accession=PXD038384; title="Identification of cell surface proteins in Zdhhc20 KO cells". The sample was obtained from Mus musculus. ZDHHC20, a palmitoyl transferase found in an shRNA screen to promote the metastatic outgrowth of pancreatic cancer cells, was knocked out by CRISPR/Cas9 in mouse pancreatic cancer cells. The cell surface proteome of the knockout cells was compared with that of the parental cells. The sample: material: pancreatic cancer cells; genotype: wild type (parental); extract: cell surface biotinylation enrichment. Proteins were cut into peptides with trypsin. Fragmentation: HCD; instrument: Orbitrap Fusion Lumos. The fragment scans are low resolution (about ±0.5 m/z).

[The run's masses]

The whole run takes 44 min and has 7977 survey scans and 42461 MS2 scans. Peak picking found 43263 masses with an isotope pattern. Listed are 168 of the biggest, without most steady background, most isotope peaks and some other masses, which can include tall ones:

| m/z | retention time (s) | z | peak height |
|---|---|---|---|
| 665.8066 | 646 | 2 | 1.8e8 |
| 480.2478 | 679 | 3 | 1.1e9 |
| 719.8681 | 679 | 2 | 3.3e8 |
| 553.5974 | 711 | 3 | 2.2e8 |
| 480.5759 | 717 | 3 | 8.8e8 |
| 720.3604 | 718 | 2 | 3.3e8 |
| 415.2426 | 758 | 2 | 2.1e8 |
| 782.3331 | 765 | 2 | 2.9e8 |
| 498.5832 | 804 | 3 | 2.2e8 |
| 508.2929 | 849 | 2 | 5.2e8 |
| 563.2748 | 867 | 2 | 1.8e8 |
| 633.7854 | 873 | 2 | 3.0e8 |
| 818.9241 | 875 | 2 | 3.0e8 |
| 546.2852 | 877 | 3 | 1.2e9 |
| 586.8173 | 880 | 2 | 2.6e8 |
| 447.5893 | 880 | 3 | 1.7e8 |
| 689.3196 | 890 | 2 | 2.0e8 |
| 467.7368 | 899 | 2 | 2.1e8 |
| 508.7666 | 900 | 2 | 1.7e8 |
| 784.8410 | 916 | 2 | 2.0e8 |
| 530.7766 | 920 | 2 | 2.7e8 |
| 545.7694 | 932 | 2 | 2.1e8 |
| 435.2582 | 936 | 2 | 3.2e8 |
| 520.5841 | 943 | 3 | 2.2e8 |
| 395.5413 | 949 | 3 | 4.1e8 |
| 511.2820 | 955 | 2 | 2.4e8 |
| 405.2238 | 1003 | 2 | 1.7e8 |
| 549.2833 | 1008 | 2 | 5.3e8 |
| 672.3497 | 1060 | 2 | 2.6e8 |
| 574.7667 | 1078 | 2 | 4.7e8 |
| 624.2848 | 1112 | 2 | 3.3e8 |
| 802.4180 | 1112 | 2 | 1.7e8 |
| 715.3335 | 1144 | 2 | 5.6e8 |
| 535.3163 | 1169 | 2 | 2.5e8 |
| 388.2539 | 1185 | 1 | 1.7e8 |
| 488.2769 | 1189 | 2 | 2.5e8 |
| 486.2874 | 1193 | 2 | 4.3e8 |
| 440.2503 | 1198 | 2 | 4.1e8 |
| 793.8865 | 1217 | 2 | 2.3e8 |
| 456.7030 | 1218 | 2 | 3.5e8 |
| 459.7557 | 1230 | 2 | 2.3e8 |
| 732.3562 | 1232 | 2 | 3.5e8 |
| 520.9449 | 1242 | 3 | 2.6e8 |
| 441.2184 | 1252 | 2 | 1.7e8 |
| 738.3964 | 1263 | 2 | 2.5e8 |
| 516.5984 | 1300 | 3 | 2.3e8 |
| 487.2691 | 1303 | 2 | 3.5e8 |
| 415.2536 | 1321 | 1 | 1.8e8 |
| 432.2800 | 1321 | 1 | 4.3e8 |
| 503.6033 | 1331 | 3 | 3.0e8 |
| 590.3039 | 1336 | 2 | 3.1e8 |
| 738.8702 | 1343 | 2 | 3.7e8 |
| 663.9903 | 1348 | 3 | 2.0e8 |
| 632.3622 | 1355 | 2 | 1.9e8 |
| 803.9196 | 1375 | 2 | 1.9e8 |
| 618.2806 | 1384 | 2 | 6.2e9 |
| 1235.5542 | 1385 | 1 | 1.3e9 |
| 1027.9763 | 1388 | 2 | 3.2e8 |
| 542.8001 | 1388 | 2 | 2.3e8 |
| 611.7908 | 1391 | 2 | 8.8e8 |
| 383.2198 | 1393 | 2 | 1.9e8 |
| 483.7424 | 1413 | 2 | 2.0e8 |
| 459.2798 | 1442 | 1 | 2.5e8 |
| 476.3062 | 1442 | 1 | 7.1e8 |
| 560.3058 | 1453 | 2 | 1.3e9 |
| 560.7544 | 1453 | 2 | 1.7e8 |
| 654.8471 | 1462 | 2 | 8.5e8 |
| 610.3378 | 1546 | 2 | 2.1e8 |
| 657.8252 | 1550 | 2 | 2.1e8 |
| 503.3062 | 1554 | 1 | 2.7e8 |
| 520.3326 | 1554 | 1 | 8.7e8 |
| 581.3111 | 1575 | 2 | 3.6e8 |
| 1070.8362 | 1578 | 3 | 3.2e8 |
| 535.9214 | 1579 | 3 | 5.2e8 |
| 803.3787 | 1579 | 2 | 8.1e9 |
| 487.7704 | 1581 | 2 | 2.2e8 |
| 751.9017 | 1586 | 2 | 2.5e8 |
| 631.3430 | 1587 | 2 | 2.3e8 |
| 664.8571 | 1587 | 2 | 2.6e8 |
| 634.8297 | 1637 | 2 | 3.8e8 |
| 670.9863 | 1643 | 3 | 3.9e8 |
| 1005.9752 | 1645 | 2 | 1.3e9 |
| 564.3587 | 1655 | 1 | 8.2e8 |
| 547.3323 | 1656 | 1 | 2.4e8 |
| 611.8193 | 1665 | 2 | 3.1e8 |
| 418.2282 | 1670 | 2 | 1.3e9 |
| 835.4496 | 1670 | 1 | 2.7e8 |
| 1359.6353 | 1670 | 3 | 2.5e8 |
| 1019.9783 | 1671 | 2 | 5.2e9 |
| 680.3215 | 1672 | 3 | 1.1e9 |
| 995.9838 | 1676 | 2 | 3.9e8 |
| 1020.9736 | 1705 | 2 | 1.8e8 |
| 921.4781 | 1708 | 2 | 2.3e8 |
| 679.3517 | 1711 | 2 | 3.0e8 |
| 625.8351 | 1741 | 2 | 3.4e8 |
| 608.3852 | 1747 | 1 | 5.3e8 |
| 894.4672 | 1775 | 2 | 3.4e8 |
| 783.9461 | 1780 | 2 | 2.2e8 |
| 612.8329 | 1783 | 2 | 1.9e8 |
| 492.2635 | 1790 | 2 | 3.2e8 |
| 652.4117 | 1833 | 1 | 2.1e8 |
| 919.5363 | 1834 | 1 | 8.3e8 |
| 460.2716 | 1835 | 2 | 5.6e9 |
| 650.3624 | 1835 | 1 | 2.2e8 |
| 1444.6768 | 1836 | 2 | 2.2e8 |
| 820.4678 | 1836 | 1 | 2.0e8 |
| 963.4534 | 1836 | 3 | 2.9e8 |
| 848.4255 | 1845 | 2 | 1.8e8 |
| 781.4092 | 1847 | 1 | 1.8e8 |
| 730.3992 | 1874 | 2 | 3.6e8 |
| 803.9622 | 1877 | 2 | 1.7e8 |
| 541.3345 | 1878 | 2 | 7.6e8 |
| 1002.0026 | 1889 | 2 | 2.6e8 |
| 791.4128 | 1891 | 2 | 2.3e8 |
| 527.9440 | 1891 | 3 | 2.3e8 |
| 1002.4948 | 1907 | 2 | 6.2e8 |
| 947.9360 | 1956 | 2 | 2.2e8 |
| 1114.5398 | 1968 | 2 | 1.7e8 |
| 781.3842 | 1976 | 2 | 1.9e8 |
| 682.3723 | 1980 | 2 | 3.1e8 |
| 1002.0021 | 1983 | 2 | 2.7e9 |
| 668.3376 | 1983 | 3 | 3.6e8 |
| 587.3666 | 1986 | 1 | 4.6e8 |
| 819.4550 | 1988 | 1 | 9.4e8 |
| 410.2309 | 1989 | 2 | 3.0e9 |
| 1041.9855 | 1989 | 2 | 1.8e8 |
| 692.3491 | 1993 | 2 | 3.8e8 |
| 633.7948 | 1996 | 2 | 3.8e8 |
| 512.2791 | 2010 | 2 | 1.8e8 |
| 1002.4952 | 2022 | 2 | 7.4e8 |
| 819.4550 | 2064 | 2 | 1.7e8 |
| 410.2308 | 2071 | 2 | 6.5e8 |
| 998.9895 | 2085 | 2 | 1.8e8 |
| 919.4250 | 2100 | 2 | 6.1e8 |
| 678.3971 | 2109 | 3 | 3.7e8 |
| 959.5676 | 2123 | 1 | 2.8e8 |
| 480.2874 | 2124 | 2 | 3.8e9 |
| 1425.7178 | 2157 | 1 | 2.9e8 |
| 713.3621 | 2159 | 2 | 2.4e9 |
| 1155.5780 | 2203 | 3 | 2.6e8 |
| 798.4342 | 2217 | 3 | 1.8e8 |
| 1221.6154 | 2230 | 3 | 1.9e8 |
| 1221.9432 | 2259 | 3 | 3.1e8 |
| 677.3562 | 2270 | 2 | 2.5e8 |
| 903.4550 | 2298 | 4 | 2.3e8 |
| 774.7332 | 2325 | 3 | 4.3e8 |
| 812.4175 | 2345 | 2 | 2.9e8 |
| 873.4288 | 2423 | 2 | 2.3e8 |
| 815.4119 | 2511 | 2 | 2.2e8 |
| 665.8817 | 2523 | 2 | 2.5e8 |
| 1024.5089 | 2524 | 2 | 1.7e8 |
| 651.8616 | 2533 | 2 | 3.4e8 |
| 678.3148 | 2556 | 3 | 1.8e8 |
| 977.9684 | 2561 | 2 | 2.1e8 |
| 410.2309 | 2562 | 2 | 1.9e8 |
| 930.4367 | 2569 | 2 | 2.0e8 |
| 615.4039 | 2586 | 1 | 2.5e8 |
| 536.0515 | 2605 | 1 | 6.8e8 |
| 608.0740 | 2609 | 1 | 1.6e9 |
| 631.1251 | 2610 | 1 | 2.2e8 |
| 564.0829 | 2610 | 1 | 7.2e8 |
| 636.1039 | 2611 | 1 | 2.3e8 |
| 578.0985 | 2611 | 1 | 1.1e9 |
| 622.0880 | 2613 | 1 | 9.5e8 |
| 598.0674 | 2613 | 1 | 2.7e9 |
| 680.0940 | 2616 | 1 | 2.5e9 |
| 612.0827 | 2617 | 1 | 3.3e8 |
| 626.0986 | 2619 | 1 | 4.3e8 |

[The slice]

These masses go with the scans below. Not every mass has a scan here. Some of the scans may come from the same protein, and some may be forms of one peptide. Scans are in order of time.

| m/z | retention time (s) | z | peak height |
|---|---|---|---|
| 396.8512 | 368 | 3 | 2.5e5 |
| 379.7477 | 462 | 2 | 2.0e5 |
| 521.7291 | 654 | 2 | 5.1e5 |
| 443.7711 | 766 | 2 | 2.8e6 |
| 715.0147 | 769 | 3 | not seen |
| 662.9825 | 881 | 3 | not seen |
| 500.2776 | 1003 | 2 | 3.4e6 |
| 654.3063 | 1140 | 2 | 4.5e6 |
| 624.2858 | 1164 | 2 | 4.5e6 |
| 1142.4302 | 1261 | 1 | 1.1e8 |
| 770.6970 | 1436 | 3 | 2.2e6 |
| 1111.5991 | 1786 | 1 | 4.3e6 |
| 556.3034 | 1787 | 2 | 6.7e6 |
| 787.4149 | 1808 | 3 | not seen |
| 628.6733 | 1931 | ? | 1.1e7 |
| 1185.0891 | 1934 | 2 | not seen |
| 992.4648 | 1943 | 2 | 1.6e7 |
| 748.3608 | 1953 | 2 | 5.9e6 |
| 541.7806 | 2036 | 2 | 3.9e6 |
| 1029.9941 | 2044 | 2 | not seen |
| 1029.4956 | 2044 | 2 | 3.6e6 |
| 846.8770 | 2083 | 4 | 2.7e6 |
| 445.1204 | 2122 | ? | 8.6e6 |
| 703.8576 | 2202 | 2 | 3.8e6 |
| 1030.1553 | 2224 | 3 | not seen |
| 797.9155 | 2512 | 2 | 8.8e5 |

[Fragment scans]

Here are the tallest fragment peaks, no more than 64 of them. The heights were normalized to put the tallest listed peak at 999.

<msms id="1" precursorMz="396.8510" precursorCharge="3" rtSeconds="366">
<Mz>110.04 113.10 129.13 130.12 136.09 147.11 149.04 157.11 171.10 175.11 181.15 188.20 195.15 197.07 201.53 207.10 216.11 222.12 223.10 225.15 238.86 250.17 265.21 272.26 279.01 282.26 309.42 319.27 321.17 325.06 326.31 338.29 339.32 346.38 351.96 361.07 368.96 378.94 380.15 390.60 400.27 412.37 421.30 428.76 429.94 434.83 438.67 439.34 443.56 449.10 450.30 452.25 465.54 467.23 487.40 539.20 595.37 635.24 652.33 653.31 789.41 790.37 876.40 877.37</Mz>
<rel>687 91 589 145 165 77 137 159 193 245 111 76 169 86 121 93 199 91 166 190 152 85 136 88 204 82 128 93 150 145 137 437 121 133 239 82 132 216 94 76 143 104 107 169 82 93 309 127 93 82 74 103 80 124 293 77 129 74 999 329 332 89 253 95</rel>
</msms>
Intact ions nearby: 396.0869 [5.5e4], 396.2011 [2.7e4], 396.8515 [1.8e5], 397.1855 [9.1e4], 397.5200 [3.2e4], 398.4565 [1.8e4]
Potential peptides:
* TNPSHGQEYR 99%
From: Interleukin-6 receptor subunit beta (Il6st, Q00560)
Annotated peaks:
175.11,y1
338.29,y2
467.23,y3
595.37,y4
652.33,y5
789.41,y6
876.40,y7
438.67,y7²⁺
487.40,y8²⁺
216.11,b2
400.27,b4
321.17,y2-NH3
635.24,y5-NH3
188.20,a2
157.11,y1-H2O or b3²⁺
110.04,Imm-H
136.09,Imm-Y
653.31,y5 isotope
790.37,y6 isotope
877.37,y7 isotope

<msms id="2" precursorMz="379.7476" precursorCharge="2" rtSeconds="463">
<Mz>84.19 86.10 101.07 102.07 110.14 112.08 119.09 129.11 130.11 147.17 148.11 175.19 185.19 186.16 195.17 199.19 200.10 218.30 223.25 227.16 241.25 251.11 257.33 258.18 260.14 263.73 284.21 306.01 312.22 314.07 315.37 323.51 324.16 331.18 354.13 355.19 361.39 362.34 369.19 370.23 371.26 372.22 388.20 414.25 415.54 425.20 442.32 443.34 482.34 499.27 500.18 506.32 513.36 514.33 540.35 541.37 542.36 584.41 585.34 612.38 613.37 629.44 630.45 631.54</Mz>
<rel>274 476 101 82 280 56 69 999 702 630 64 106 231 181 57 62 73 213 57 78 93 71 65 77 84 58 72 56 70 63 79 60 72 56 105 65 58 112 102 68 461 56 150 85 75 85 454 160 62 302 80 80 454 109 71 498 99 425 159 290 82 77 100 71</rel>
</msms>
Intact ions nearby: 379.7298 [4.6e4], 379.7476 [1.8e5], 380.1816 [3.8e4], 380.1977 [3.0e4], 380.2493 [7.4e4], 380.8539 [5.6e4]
Potential peptides:
* TRLAVAK 98%
From: Mitochondrial adenyl nucleotide antiporter SLC25A24 (Slc25a24, Q8BMD8)
Annotated peaks:
147.17,y1
218.30,y2
388.20,y4
258.18,b2
442.32,b4
541.37,b5
612.38,b6
129.11,y1-H2O
200.10,y2-H2O
241.25,b2-NH3
425.20,b4-NH3
86.10,Imm-L/I
443.34,b4 isotope
542.36,b5 isotope
613.37,b6 isotope

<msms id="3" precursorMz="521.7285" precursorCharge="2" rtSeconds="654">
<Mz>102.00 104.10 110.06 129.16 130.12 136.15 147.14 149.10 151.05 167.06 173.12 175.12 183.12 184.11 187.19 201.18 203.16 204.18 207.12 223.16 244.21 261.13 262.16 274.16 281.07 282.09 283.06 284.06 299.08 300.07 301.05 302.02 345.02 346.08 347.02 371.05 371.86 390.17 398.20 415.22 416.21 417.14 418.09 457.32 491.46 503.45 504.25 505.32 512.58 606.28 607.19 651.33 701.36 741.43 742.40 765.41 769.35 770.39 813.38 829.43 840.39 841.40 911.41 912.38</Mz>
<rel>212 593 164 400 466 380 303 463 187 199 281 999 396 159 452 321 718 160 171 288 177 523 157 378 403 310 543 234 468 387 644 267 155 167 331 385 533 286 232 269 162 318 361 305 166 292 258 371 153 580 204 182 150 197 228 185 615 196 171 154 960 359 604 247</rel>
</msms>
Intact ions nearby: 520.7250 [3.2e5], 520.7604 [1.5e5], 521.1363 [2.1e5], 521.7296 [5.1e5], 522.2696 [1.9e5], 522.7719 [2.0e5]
Potential peptides:
* MAAYTDEGGK 99%
From: Interleukin-6 receptor subunit beta (Il6st, Q00560)
Annotated peaks:
147.14,y1
204.18,y2
261.13,y3
390.17,y4
505.32,y5
606.28,y6
769.35,y7
840.39,y8
911.41,y9
203.16,b2
274.16,b3
129.16,y1-H2O
175.12,a2
244.21,y3-NH3 or y5-H2O²⁺
512.58,prec-H2O²⁺
136.15,Imm-Y
607.19,y6 isotope
770.39,y7 isotope
841.40,y8 isotope
912.38,y9 isotope

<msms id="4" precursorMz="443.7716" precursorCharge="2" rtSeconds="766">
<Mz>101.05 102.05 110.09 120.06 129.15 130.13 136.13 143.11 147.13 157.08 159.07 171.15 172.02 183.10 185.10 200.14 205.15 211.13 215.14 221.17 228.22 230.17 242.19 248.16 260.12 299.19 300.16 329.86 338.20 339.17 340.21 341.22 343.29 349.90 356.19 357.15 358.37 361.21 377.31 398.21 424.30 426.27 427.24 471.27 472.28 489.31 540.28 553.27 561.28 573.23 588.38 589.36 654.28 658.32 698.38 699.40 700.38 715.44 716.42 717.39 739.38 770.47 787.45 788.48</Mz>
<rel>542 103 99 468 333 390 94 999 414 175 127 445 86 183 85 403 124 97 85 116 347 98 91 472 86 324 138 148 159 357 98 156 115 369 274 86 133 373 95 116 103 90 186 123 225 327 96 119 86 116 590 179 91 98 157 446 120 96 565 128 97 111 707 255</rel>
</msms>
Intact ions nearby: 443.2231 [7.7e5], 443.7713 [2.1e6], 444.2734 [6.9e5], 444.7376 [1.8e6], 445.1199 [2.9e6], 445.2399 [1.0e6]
Potential peptides:
* VAQVQITK 99%
From: Proepiregulin (Ereg, Q61521)
Annotated peaks:
147.13,y1
248.16,y2
361.21,y3
489.31,y4
588.38,y5
716.42,y6
787.45,y7
171.15,b2
299.19,b3
398.21,b4
129.15,y1-H2O
230.17,y2-H2O
343.29,y3-H2O
471.27,y4-H2O
472.28,y4-NH3
698.38,y6-H2O
770.47,y7-NH3
143.11,a2
589.36,y5 isotope
717.39,y6 isotope
788.48,y7 isotope

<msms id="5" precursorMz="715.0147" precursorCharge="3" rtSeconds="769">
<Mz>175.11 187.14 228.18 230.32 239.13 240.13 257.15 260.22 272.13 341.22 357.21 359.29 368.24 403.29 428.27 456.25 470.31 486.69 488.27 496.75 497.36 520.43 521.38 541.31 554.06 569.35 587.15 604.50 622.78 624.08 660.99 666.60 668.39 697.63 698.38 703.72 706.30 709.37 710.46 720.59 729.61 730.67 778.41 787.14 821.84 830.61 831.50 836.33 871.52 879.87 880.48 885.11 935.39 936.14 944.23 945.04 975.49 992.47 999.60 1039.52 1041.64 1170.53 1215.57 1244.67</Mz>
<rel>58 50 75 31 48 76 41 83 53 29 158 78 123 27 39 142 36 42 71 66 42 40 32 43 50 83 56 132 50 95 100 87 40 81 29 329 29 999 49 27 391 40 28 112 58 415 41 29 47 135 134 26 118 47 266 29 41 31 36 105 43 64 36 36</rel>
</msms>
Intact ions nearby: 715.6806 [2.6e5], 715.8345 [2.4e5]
Potential peptides:
* QQQVSDHISQPYGSEQRR 99%
From: Interleukin-6 receptor subunit beta (Il6st, Q00560)
Annotated peaks:
175.11,y1
230.32,y3²⁺
992.47,y8
604.50,y10²⁺
660.99,y11²⁺
729.61,y12²⁺
787.14,y13²⁺
830.61,y14²⁺
879.87,y15²⁺
944.23,y16²⁺
257.15,b2
706.30,b12²⁺
975.49,y8-NH3
666.60,y17-H2O³⁺
239.13,b2-H2O
240.13,b2-NH3
668.39,b6-H2O
357.21,a3
456.25,a4
368.24,b3-NH3 or y9-H2O³⁺
935.39,y16-H2O²⁺ or y16-NH3²⁺
709.37,prec-H2O³⁺

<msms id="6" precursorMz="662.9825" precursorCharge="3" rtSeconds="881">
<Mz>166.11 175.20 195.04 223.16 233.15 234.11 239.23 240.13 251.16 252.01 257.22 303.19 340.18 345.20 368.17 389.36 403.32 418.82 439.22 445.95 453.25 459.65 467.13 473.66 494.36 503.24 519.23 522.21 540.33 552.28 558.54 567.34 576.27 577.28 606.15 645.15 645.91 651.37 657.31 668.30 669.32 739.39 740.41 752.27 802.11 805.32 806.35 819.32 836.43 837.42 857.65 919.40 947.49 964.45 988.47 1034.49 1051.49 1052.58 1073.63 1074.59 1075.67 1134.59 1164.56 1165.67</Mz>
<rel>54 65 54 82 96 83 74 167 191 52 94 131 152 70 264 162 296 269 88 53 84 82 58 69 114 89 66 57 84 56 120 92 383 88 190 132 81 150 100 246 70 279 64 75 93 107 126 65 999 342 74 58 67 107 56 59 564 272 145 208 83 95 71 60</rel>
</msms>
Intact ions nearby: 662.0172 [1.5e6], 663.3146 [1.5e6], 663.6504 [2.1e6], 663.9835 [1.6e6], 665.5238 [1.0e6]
Against scan 5, this peptide measures about 156.10 Da lighter. Shared peaks include scan 5's b2 and y1. Shifted by that mass, divided by the ion's charge: scan 5's y8 to 836.43 (y7 here), y12²⁺ to 651.37 (y11²⁺ here), y14²⁺ to 752.27 (y13²⁺ here), y15²⁺ to 802.11 (y14²⁺ here).
Potential peptides:
* QQQVSDHISQPYGSEQR 99%
From: Interleukin-6 receptor subunit beta (Il6st, Q00560)
Annotated peaks:
175.20,y1
303.19,y2
519.23,y4
576.27,y5
739.39,y6
836.43,y7
418.82,y7²⁺
964.45,y8
1051.49,y9
1164.56,y10
651.37,y11²⁺
752.27,y13²⁺
802.11,y14²⁺
257.22,b2
819.32,y7-NH3
947.49,y8-NH3
1034.49,y9-NH3
239.23,b2-H2O
240.13,b2-NH3
368.17,b3-NH3
668.30,b6-H2O
805.32,b7-H2O
806.35,b7-NH3
919.40,b8-NH3
503.24,b9-H2O²⁺
567.34,b10-H2O²⁺
657.31,prec-H2O³⁺
577.28,y5 isotope
740.41,y6 isotope
837.42,y7 isotope
1052.58,y9 isotope
1165.67,y10 isotope

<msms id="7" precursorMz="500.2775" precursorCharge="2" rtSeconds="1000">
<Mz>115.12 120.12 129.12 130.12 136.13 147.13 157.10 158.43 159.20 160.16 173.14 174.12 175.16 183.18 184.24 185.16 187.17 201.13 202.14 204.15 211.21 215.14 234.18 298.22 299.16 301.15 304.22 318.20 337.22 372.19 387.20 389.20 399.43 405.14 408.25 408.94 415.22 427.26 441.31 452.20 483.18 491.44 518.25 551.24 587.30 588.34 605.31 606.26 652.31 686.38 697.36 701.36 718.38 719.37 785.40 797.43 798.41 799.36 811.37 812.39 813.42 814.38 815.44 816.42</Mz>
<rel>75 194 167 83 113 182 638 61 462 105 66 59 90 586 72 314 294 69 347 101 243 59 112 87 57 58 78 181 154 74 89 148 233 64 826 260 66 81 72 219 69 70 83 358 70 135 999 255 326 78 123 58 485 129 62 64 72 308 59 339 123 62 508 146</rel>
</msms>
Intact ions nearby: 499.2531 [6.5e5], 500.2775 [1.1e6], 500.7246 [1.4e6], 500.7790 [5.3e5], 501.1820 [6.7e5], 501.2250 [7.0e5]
Potential peptides:
* ALPLSEANGK 99%
From: Interleukin-6 receptor subunit beta (Il6st, Q00560)
Annotated peaks:
147.13,y1
204.15,y2
318.20,y3
389.20,y4
518.25,y5
605.31,y6
718.38,y7
815.44,y8
408.25,y8²⁺
185.16,b2
129.12,y1-H2O
187.17,y2-NH3
301.15,y3-NH3
372.19,y4-NH3
587.30,y6-H2O
701.36,y7-NH3
797.43,y8-H2O
798.41,y8-NH3
157.10,a2
491.44,prec-H2O²⁺
606.26,y6 isotope
719.37,y7 isotope
816.42,y8 isotope

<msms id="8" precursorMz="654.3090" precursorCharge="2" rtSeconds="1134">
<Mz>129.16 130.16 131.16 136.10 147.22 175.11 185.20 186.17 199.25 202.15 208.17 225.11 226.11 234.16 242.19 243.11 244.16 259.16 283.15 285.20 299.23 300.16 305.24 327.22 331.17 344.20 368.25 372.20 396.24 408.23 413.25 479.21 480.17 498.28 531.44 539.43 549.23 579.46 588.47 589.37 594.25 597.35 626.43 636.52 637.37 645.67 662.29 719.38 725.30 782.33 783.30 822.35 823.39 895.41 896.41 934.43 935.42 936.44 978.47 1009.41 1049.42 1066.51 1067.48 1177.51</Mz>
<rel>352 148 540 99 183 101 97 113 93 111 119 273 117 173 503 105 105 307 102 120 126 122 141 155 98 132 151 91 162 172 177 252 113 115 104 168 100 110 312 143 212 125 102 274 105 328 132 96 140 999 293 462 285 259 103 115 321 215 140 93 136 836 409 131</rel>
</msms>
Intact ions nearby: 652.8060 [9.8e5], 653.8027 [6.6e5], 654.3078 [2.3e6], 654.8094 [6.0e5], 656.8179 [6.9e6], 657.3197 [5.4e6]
Potential peptides:
* LQGNIGMDACASK 99%
From: AHNAK nucleoprotein (Ahnak, E9Q616)
Annotated peaks:
147.22,y1
234.16,y2
305.24,y3
408.23,y4
479.21,y5
594.25,y6
725.30,y7
782.33,y8
895.41,y9
1009.41,y10
1066.51,y11
242.19,b2
299.23,b3
413.25,b4
129.16,y1-H2O
1049.42,y11-NH3
1177.51,y12-NH3
225.11,b2-NH3
396.24,b4-NH3
498.28,a5
645.67,prec-H2O²⁺
783.30,y8 isotope
896.41,y9 isotope
1067.48,y11 isotope

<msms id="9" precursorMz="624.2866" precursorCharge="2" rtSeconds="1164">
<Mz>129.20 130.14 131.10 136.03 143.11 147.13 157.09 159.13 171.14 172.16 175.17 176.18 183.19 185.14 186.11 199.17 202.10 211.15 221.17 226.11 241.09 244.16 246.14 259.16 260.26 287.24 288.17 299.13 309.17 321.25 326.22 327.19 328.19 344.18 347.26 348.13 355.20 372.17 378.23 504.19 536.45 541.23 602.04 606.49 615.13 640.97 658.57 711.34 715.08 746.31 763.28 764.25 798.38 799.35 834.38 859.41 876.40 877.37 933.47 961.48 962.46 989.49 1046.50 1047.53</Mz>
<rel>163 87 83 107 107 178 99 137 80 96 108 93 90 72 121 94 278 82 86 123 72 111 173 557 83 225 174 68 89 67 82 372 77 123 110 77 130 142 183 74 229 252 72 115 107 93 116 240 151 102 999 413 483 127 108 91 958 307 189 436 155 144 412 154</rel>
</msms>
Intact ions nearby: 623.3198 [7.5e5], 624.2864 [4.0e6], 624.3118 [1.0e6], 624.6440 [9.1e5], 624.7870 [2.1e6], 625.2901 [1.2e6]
Potential peptides:
* TGQYSGIYGCAK 90%
From: Mitochondrial adenyl nucleotide antiporter SLC25A24 (Slc25a24, Q8BMD8)
Annotated peaks:
147.13,y1
321.25,y3
378.23,y4
541.23,y5
711.34,y7
798.38,y8
961.48,y9
159.13,b2
287.24,b3
129.20,y1-H2O
259.16,a3
136.03,Imm-Y
799.35,y8 isotope
962.46,y9 isotope

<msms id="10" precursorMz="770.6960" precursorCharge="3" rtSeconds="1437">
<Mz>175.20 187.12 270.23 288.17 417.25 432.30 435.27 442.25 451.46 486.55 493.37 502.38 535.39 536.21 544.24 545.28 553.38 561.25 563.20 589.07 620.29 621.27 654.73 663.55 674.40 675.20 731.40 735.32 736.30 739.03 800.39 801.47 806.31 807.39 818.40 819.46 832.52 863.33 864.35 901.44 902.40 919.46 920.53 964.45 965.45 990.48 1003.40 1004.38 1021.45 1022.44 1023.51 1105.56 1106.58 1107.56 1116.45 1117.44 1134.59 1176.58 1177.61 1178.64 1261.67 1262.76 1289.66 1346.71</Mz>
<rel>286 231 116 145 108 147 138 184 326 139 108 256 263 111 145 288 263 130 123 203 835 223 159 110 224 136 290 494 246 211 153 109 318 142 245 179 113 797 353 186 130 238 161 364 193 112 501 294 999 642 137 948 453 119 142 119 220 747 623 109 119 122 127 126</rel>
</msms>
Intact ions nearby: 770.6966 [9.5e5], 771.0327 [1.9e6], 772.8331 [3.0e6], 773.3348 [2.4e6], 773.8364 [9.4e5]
Potential peptides:
* RLFQEGSTADALGTGADGQMER 99%
From: Interleukin-6 receptor subunit beta (Il6st, Q00560)
Annotated peaks:
175.20,y1
435.27,y3
563.20,y4
620.29,y5
735.32,y6
806.31,y7
863.33,y8
432.30,y8²⁺
964.45,y9
1021.45,y10
1134.59,y11
270.23,b2
417.25,b3
674.40,b5
731.40,b6
818.40,b7
919.46,b8
990.48,b9
1105.56,b10
553.38,b10²⁺
1176.58,b11
589.07,b11²⁺
1289.66,b12
1346.71,b13
800.39,b7-H2O
901.44,b8-H2O
545.28,b4 or y4-H2O
621.27,y5 isotope
736.30,y6 isotope
807.39,y7 isotope
864.35,y8 isotope
920.53,b8 isotope
965.45,y9 isotope
1022.44,y10 isotope
1106.58,b10 isotope
1177.61,b11 isotope

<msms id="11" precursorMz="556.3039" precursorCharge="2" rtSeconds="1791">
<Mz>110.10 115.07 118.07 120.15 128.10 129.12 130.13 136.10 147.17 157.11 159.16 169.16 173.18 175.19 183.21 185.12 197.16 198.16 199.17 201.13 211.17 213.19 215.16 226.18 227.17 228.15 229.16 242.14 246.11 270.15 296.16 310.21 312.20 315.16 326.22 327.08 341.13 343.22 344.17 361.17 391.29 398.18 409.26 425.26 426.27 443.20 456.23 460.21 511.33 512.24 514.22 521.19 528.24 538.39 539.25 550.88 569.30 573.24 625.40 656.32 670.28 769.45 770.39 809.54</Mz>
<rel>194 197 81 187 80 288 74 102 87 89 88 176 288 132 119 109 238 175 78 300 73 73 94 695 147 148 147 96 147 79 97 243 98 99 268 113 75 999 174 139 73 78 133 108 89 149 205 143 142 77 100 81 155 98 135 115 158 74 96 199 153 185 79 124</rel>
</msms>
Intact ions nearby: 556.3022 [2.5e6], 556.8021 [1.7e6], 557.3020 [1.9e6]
Potential peptides:
* VTSGDPVLPQV 99%
From: Proepiregulin (Ereg, Q61521)
Annotated peaks:
118.07,y1
246.11,y2
343.22,y3
456.23,y4
201.13,b2
460.21,b5
656.32,b7
769.45,b8
228.15,y2-H2O
326.22,y3-NH3
183.21,b2-H2O
270.15,b3-H2O
539.25,b6-H2O
173.18,a2
770.39,b8 isotope

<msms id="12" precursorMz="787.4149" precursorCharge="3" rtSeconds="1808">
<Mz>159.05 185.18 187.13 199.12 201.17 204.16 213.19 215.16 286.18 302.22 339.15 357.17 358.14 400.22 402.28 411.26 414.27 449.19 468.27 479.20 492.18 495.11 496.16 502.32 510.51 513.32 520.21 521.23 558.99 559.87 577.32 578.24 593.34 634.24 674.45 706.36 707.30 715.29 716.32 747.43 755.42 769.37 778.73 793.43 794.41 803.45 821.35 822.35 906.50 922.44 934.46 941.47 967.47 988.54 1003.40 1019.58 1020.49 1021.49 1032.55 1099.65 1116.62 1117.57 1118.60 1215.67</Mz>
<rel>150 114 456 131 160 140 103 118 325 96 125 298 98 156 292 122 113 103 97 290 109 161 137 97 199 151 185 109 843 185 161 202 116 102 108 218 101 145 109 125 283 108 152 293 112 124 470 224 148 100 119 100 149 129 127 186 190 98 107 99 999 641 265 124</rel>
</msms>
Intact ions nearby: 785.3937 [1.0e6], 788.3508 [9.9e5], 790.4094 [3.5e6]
Potential peptides:
* GEVAYIDGQVLVPPGYGQDVRK 99%
From: Multifunctional protein CAD (Cad, B2RQC6)
Annotated peaks:
402.28,y3
1019.58,y9
510.51,y9²⁺
1116.62,y10
558.99,y10²⁺
1215.67,y11
778.73,y14²⁺
187.13,b2
286.18,b3
357.17,b4
520.21,b5
1032.55,b10
159.05,a2
922.44,y8 or b18²⁺
358.14,b4 isotope
1117.57,y10 isotope

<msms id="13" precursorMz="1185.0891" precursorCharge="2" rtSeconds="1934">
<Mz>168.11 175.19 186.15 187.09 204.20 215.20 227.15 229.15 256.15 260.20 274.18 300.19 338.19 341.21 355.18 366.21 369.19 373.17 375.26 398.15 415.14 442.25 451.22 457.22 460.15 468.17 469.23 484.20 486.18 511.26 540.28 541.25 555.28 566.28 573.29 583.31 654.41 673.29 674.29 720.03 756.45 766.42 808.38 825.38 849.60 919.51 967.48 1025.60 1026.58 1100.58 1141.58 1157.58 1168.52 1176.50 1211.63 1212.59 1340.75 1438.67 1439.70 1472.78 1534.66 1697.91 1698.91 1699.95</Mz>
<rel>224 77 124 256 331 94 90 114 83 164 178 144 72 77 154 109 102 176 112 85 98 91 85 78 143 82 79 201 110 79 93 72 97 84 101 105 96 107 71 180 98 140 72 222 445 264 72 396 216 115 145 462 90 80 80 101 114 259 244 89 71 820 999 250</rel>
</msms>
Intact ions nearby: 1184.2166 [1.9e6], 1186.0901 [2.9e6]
Potential peptides:
* GEIDASVPEMEADLRGPQVDIK 99%
From: AHNAK nucleoprotein (Ahnak, E9Q616)
Annotated peaks:
260.20,y2
375.26,y3
756.45,y7
1025.60,y9
1340.75,y12
1697.91,y15
849.60,y15²⁺
187.09,b2
300.19,b3
415.14,b4
486.18,b5
573.29,b6
457.22,y4-NH3
398.15,b4-NH3
468.17,b5-H2O
555.28,b6-H2O
654.41,b7-H2O
1211.63,y11 or b12-H2O
1026.58,y9 isotope
1698.91,y15 isotope

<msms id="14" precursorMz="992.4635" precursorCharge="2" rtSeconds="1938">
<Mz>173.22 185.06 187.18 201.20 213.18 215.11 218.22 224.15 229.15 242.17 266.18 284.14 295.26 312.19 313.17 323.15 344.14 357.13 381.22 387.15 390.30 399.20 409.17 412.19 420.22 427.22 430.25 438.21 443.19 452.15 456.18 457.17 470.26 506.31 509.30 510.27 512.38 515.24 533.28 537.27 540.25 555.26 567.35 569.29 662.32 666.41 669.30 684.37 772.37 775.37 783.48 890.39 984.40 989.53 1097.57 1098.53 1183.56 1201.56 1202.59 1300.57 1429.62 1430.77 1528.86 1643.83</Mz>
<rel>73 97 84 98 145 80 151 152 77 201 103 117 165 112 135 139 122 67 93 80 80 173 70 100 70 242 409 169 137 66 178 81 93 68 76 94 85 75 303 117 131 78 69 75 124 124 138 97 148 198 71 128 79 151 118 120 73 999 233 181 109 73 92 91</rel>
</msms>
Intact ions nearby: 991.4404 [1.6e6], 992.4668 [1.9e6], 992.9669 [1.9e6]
Potential peptides:
* GPSVDVEVPDVDLECPDAK 99%
From: AHNAK nucleoprotein (Ahnak, E9Q616)
Annotated peaks:
218.22,y2
430.25,y4
533.28,y5
662.32,y6
775.37,y7
890.39,y8
989.53,y9
1201.56,y11
1300.57,y12
1429.62,y13
1528.86,y14
1643.83,y15
242.17,b3
456.18,b5
555.26,b6
684.37,b7
783.48,b8
201.20,y2-NH3
412.19,y4-H2O
515.24,y5-H2O
1183.56,y11-H2O
224.15,b3-H2O
323.15,b4-H2O
438.21,b5-H2O
537.27,b6-H2O
666.41,b7-H2O
313.17,a4
1202.59,y11 isotope
1430.77,y13 isotope

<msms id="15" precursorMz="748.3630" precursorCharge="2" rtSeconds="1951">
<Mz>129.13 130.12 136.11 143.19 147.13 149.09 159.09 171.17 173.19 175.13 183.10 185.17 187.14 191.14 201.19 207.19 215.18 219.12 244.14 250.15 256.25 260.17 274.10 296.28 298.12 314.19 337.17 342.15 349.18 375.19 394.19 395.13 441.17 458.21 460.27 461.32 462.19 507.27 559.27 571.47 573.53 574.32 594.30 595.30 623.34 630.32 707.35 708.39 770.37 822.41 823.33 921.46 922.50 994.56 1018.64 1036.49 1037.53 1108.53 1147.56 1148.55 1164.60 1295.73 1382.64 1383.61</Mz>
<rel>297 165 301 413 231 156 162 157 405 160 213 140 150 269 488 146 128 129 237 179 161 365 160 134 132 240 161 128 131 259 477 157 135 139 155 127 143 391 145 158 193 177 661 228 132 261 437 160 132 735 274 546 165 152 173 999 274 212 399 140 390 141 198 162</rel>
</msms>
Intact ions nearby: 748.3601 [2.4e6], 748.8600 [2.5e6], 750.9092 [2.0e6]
Potential peptides:
* ISMQDVDLSLGSCK 99%
From: AHNAK nucleoprotein (Ahnak, E9Q616)
Annotated peaks:
147.13,y1
250.15,y2
337.17,y3
394.19,y4
507.27,y5
594.30,y6
707.35,y7
822.41,y8
921.46,y9
1036.49,y10
1164.60,y11
1295.73,y12
1382.64,y13
201.19,b2
460.27,b4
129.13,y1-H2O
1147.56,y11-NH3
183.10,b2-H2O
314.19,b3-H2O
173.19,a2
395.13,y4 isotope
595.30,y6 isotope
708.39,y7 isotope
823.33,y8 isotope
922.50,y9 isotope
1037.53,y10 isotope
1148.55,y11-NH3 isotope
1383.61,y13 isotope

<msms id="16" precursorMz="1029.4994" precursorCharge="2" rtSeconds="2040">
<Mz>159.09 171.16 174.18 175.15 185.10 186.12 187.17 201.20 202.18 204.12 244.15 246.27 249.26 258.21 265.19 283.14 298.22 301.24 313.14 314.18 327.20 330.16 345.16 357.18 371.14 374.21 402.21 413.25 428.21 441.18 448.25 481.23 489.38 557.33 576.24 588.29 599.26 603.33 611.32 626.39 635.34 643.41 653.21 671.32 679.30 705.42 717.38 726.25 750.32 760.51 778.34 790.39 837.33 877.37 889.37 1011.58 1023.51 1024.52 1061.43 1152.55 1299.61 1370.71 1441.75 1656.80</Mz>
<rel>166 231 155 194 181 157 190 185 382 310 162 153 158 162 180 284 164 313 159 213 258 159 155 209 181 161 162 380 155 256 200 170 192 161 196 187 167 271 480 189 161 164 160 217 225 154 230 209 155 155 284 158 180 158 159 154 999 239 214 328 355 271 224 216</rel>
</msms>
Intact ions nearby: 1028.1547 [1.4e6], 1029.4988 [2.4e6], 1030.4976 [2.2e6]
Potential peptides:
* NSVTGGTAAFEPSLDYCVVK 99%
From: Multifunctional protein CAD (Cad, B2RQC6)
Annotated peaks:
246.27,y2
345.16,y3
448.25,y4
611.32,y5
726.25,y6
1023.51,y9
1152.55,y10
1299.61,y11
1370.71,y12
1441.75,y13
1656.80,y16
202.18,b2
301.24,b3
402.21,b4
327.20,y3-H2O
185.10,b2-NH3
283.14,b3-H2O
441.18,b5-H2O
599.26,b7-H2O
671.32,b8-NH3
889.37,b10-NH3
174.18,a2
374.21,a4
1024.52,y9 isotope

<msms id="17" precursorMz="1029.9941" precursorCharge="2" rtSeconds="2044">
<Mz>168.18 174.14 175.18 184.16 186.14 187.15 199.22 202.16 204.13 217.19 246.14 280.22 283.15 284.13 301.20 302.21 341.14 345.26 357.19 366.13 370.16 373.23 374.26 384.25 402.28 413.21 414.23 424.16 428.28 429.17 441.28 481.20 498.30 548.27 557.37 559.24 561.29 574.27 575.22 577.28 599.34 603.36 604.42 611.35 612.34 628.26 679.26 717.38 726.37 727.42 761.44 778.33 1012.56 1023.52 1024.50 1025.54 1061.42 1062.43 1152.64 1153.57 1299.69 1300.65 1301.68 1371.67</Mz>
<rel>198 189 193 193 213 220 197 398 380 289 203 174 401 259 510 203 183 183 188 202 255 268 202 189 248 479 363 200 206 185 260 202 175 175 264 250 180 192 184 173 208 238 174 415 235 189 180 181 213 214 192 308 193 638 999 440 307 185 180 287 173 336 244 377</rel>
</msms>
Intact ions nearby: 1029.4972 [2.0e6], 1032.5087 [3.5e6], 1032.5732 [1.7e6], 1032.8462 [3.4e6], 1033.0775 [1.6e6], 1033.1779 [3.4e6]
Potential peptides:
* NSVTGGTAAFEPSLDYCVVK as its M+1 isotope 99%
From: Multifunctional protein CAD (Cad, B2RQC6)
Annotated peaks:
246.14,y2
345.26,y3
611.35,y5
726.37,y6
1023.52,y9
1152.64,y10
1299.69,y11
202.16,b2
301.20,b3
402.28,b4
184.16,b2-H2O
283.15,b3-H2O
384.25,b4-H2O
441.28,b5-H2O
498.30,b6-H2O
599.34,b7-H2O
174.14,a2

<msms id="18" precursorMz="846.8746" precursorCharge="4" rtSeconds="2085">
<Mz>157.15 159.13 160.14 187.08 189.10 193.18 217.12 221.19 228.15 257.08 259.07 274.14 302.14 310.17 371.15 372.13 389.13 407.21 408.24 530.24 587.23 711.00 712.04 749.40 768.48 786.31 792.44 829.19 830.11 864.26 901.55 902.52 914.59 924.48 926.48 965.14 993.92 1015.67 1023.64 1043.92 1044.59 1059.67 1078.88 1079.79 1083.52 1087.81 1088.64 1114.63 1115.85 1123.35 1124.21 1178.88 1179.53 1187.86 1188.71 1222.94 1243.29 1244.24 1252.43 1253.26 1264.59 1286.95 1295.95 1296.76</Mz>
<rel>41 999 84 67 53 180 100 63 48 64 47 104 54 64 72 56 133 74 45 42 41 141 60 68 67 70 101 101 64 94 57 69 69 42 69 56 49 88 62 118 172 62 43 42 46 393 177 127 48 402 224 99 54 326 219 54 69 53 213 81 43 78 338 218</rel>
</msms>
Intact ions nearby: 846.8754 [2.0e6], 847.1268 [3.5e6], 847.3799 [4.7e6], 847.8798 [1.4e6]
Potential peptides:
* GYWSDWSEEASGTTYEDRPSRPPSFWYK 99%
From: Interleukin-6 receptor subunit beta (Il6st, Q00560)
Annotated peaks:
310.17,y2
924.48,y7
1264.59,y10
711.00,y11²⁺
768.48,y12²⁺
914.59,y14²⁺
965.14,y15²⁺
1015.67,y16²⁺
1043.92,y17²⁺
1087.81,y18²⁺
1123.35,y19²⁺
1187.86,y20²⁺
792.44,y20³⁺
1252.43,y21²⁺
1295.95,y22²⁺
221.19,b2
407.21,b3
829.19,y21-H2O³⁺
389.13,b3-H2O
193.18,a2
864.26,b7-H2O or y22³⁺
1178.88,y20-H2O²⁺ or y20-NH3²⁺
159.13,Imm-W

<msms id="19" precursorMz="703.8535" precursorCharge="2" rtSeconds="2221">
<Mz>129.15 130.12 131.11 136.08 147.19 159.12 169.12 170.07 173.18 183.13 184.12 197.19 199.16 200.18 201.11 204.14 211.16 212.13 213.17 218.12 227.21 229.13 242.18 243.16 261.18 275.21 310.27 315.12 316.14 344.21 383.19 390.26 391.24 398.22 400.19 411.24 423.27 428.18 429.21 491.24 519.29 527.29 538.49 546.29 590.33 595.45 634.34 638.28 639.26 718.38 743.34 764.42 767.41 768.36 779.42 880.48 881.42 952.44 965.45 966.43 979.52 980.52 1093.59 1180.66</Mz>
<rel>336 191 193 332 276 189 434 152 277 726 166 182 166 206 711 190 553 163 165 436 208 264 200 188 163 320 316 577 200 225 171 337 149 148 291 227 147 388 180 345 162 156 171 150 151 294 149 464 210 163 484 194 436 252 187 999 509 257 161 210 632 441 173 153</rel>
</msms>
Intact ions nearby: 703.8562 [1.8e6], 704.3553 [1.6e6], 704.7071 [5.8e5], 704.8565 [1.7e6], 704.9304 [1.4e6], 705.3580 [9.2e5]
Potential peptides:
* CNPLVLEFTDAGK 99%
From: MLV-related proviral Env polyprotein (P10404)
Annotated peaks:
147.19,y1
204.14,y2
275.21,y3
390.26,y4
491.24,y5
638.28,y6
767.41,y7
880.48,y8
979.52,y9
595.45,y11²⁺
218.12,b2
315.12,b3
428.18,b4
527.29,b5
129.15,y1-H2O
201.11,b2-NH3
411.24,b4-NH3
400.19,a4
639.26,y6 isotope
768.36,y7 isotope
881.42,y8 isotope
980.52,y9 isotope

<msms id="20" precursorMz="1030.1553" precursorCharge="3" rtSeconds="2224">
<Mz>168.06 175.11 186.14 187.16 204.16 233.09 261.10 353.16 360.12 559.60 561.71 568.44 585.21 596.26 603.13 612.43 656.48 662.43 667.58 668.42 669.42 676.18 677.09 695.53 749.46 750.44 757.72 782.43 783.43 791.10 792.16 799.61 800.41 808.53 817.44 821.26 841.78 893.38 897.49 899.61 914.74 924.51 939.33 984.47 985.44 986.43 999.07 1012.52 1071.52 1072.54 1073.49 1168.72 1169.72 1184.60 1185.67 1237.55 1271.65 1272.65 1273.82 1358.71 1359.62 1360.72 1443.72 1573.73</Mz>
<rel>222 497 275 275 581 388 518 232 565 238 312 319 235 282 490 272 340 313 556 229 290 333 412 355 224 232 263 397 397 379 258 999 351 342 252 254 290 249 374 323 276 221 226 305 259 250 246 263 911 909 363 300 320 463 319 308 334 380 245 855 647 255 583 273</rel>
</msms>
Potential peptides:
* EMVVHVDSSHTEYTLSSLSSDTLYMVR as its M+2 isotope 99%
From: Interleukin-6 receptor subunit beta (Il6st, Q00560)
Annotated peaks:
175.11,y1
568.44,y4
782.43,y6
897.49,y7
1071.52,y9
1184.60,y10
1271.65,y11
1358.71,y12
261.10,b2
360.12,b3
596.26,b5
757.72,b13²⁺
808.53,b14²⁺
899.61,b16-H2O²⁺
233.09,a2
984.47,y8 or b9
1185.67,y10 isotope
1359.62,y12 isotope

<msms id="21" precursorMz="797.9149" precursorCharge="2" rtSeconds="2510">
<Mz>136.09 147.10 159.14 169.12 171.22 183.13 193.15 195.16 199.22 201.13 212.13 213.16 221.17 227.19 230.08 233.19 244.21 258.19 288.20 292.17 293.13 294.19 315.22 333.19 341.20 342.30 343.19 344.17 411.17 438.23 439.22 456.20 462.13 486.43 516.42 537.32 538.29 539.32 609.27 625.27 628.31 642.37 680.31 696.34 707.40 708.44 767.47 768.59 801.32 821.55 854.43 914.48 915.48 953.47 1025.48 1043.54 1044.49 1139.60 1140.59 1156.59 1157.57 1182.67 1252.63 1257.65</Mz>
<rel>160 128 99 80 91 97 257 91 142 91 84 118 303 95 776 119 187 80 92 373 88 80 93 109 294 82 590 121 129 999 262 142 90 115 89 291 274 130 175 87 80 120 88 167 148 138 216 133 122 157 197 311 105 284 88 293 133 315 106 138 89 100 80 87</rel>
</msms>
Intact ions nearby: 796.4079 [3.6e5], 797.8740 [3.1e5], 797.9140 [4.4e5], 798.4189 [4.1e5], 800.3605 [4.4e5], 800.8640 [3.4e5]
Potential peptides:
* DNLLWVEWTPPPK 99%
From: Interleukin-6 receptor subunit beta (Il6st, Q00560)
Annotated peaks:
147.10,y1
244.21,y2
341.20,y3
438.23,y4
539.32,y5
854.43,y7
953.47,y8
1139.60,y9
1252.63,y10
230.08,b2
343.19,b3
456.20,b4
642.37,b5
707.40,y6-H2O
212.13,b2-H2O
625.27,b5-NH3
315.22,a3
159.14,Imm-W
1140.59,y9 isotope

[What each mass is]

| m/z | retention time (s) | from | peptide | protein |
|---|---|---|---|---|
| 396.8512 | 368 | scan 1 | TNPSHGQEYR | Il6st |
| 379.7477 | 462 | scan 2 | TRLAVAK | Slc25a24 |
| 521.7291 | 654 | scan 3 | MAAYTDEGGK | Il6st |
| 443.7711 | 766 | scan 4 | VAQVQITK | Ereg |
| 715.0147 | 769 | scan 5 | QQQVSDHISQPYGSEQRR | Il6st |
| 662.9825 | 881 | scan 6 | QQQVSDHISQPYGSEQR | Il6st |
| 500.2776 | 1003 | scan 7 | ALPLSEANGK | Il6st |
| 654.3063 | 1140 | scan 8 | LQGNIGMDACASK | Ahnak |
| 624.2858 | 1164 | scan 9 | TGQYSGIYGCAK | Slc25a24 |
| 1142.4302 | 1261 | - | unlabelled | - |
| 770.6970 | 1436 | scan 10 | RLFQEGSTADALGTGADGQMER | Il6st |
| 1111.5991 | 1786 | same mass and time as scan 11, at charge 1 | VTSGDPVLPQV | Ereg |
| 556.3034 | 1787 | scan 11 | VTSGDPVLPQV | Ereg |
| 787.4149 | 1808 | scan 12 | GEVAYIDGQVLVPPGYGQDVRK | Cad |
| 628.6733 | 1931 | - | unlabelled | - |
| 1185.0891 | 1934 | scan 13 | GEIDASVPEMEADLRGPQVDIK | Ahnak |
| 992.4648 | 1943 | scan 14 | GPSVDVEVPDVDLECPDAK | Ahnak |
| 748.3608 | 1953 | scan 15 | ISMQDVDLSLGSCK | Ahnak |
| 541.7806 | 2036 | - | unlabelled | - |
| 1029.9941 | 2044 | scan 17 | NSVTGGTAAFEPSLDYCVVK as its M+1 isotope | Cad |
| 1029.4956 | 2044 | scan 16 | NSVTGGTAAFEPSLDYCVVK | Cad |
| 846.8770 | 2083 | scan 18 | GYWSDWSEEASGTTYEDRPSRPPSFWYK | Il6st |
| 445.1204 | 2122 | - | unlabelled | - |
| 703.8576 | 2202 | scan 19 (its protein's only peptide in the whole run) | CNPLVLEFTDAGK | MLV-related proviral Env polyprotein (P10404) (rests on one peptide) |
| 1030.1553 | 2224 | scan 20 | EMVVHVDSSHTEYTLSSLSSDTLYMVR as its M+2 isotope | Il6st |
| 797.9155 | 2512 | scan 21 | DNLLWVEWTPPPK | Il6st |

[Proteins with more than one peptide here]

- Scans 1, 3, 5, 6, 7, 10, 18, 20 and 21: 9 peptides of Interleukin-6 receptor subunit beta (Il6st, Q00560). These scans cover residues 306-343, 351-360, 434-446, 563-599 and 848-886 of its 917 residues.
- Scans 2 and 9: 2 peptides of Mitochondrial adenyl nucleotide antiporter SLC25A24 (Slc25a24, Q8BMD8). These scans cover residues 312-330 of its 475 residues.
- Scans 4 and 11: 2 peptides of Proepiregulin (Ereg, Q61521). These scans cover residues 53-60 and 152-162 of its 162 residues.
- Scans 8, 13, 14 and 15: 4 peptides of AHNAK nucleoprotein (Ahnak, E9Q616). These scans cover residues 397-409, 506-519, 1909-1930 and 1998-2016 of its 5656 residues.
- Scans 12, 16 and 17: 2 peptides of Multifunctional protein CAD (Cad, B2RQC6). These scans cover residues 720-739 and 1790-1811 of its 2225 residues.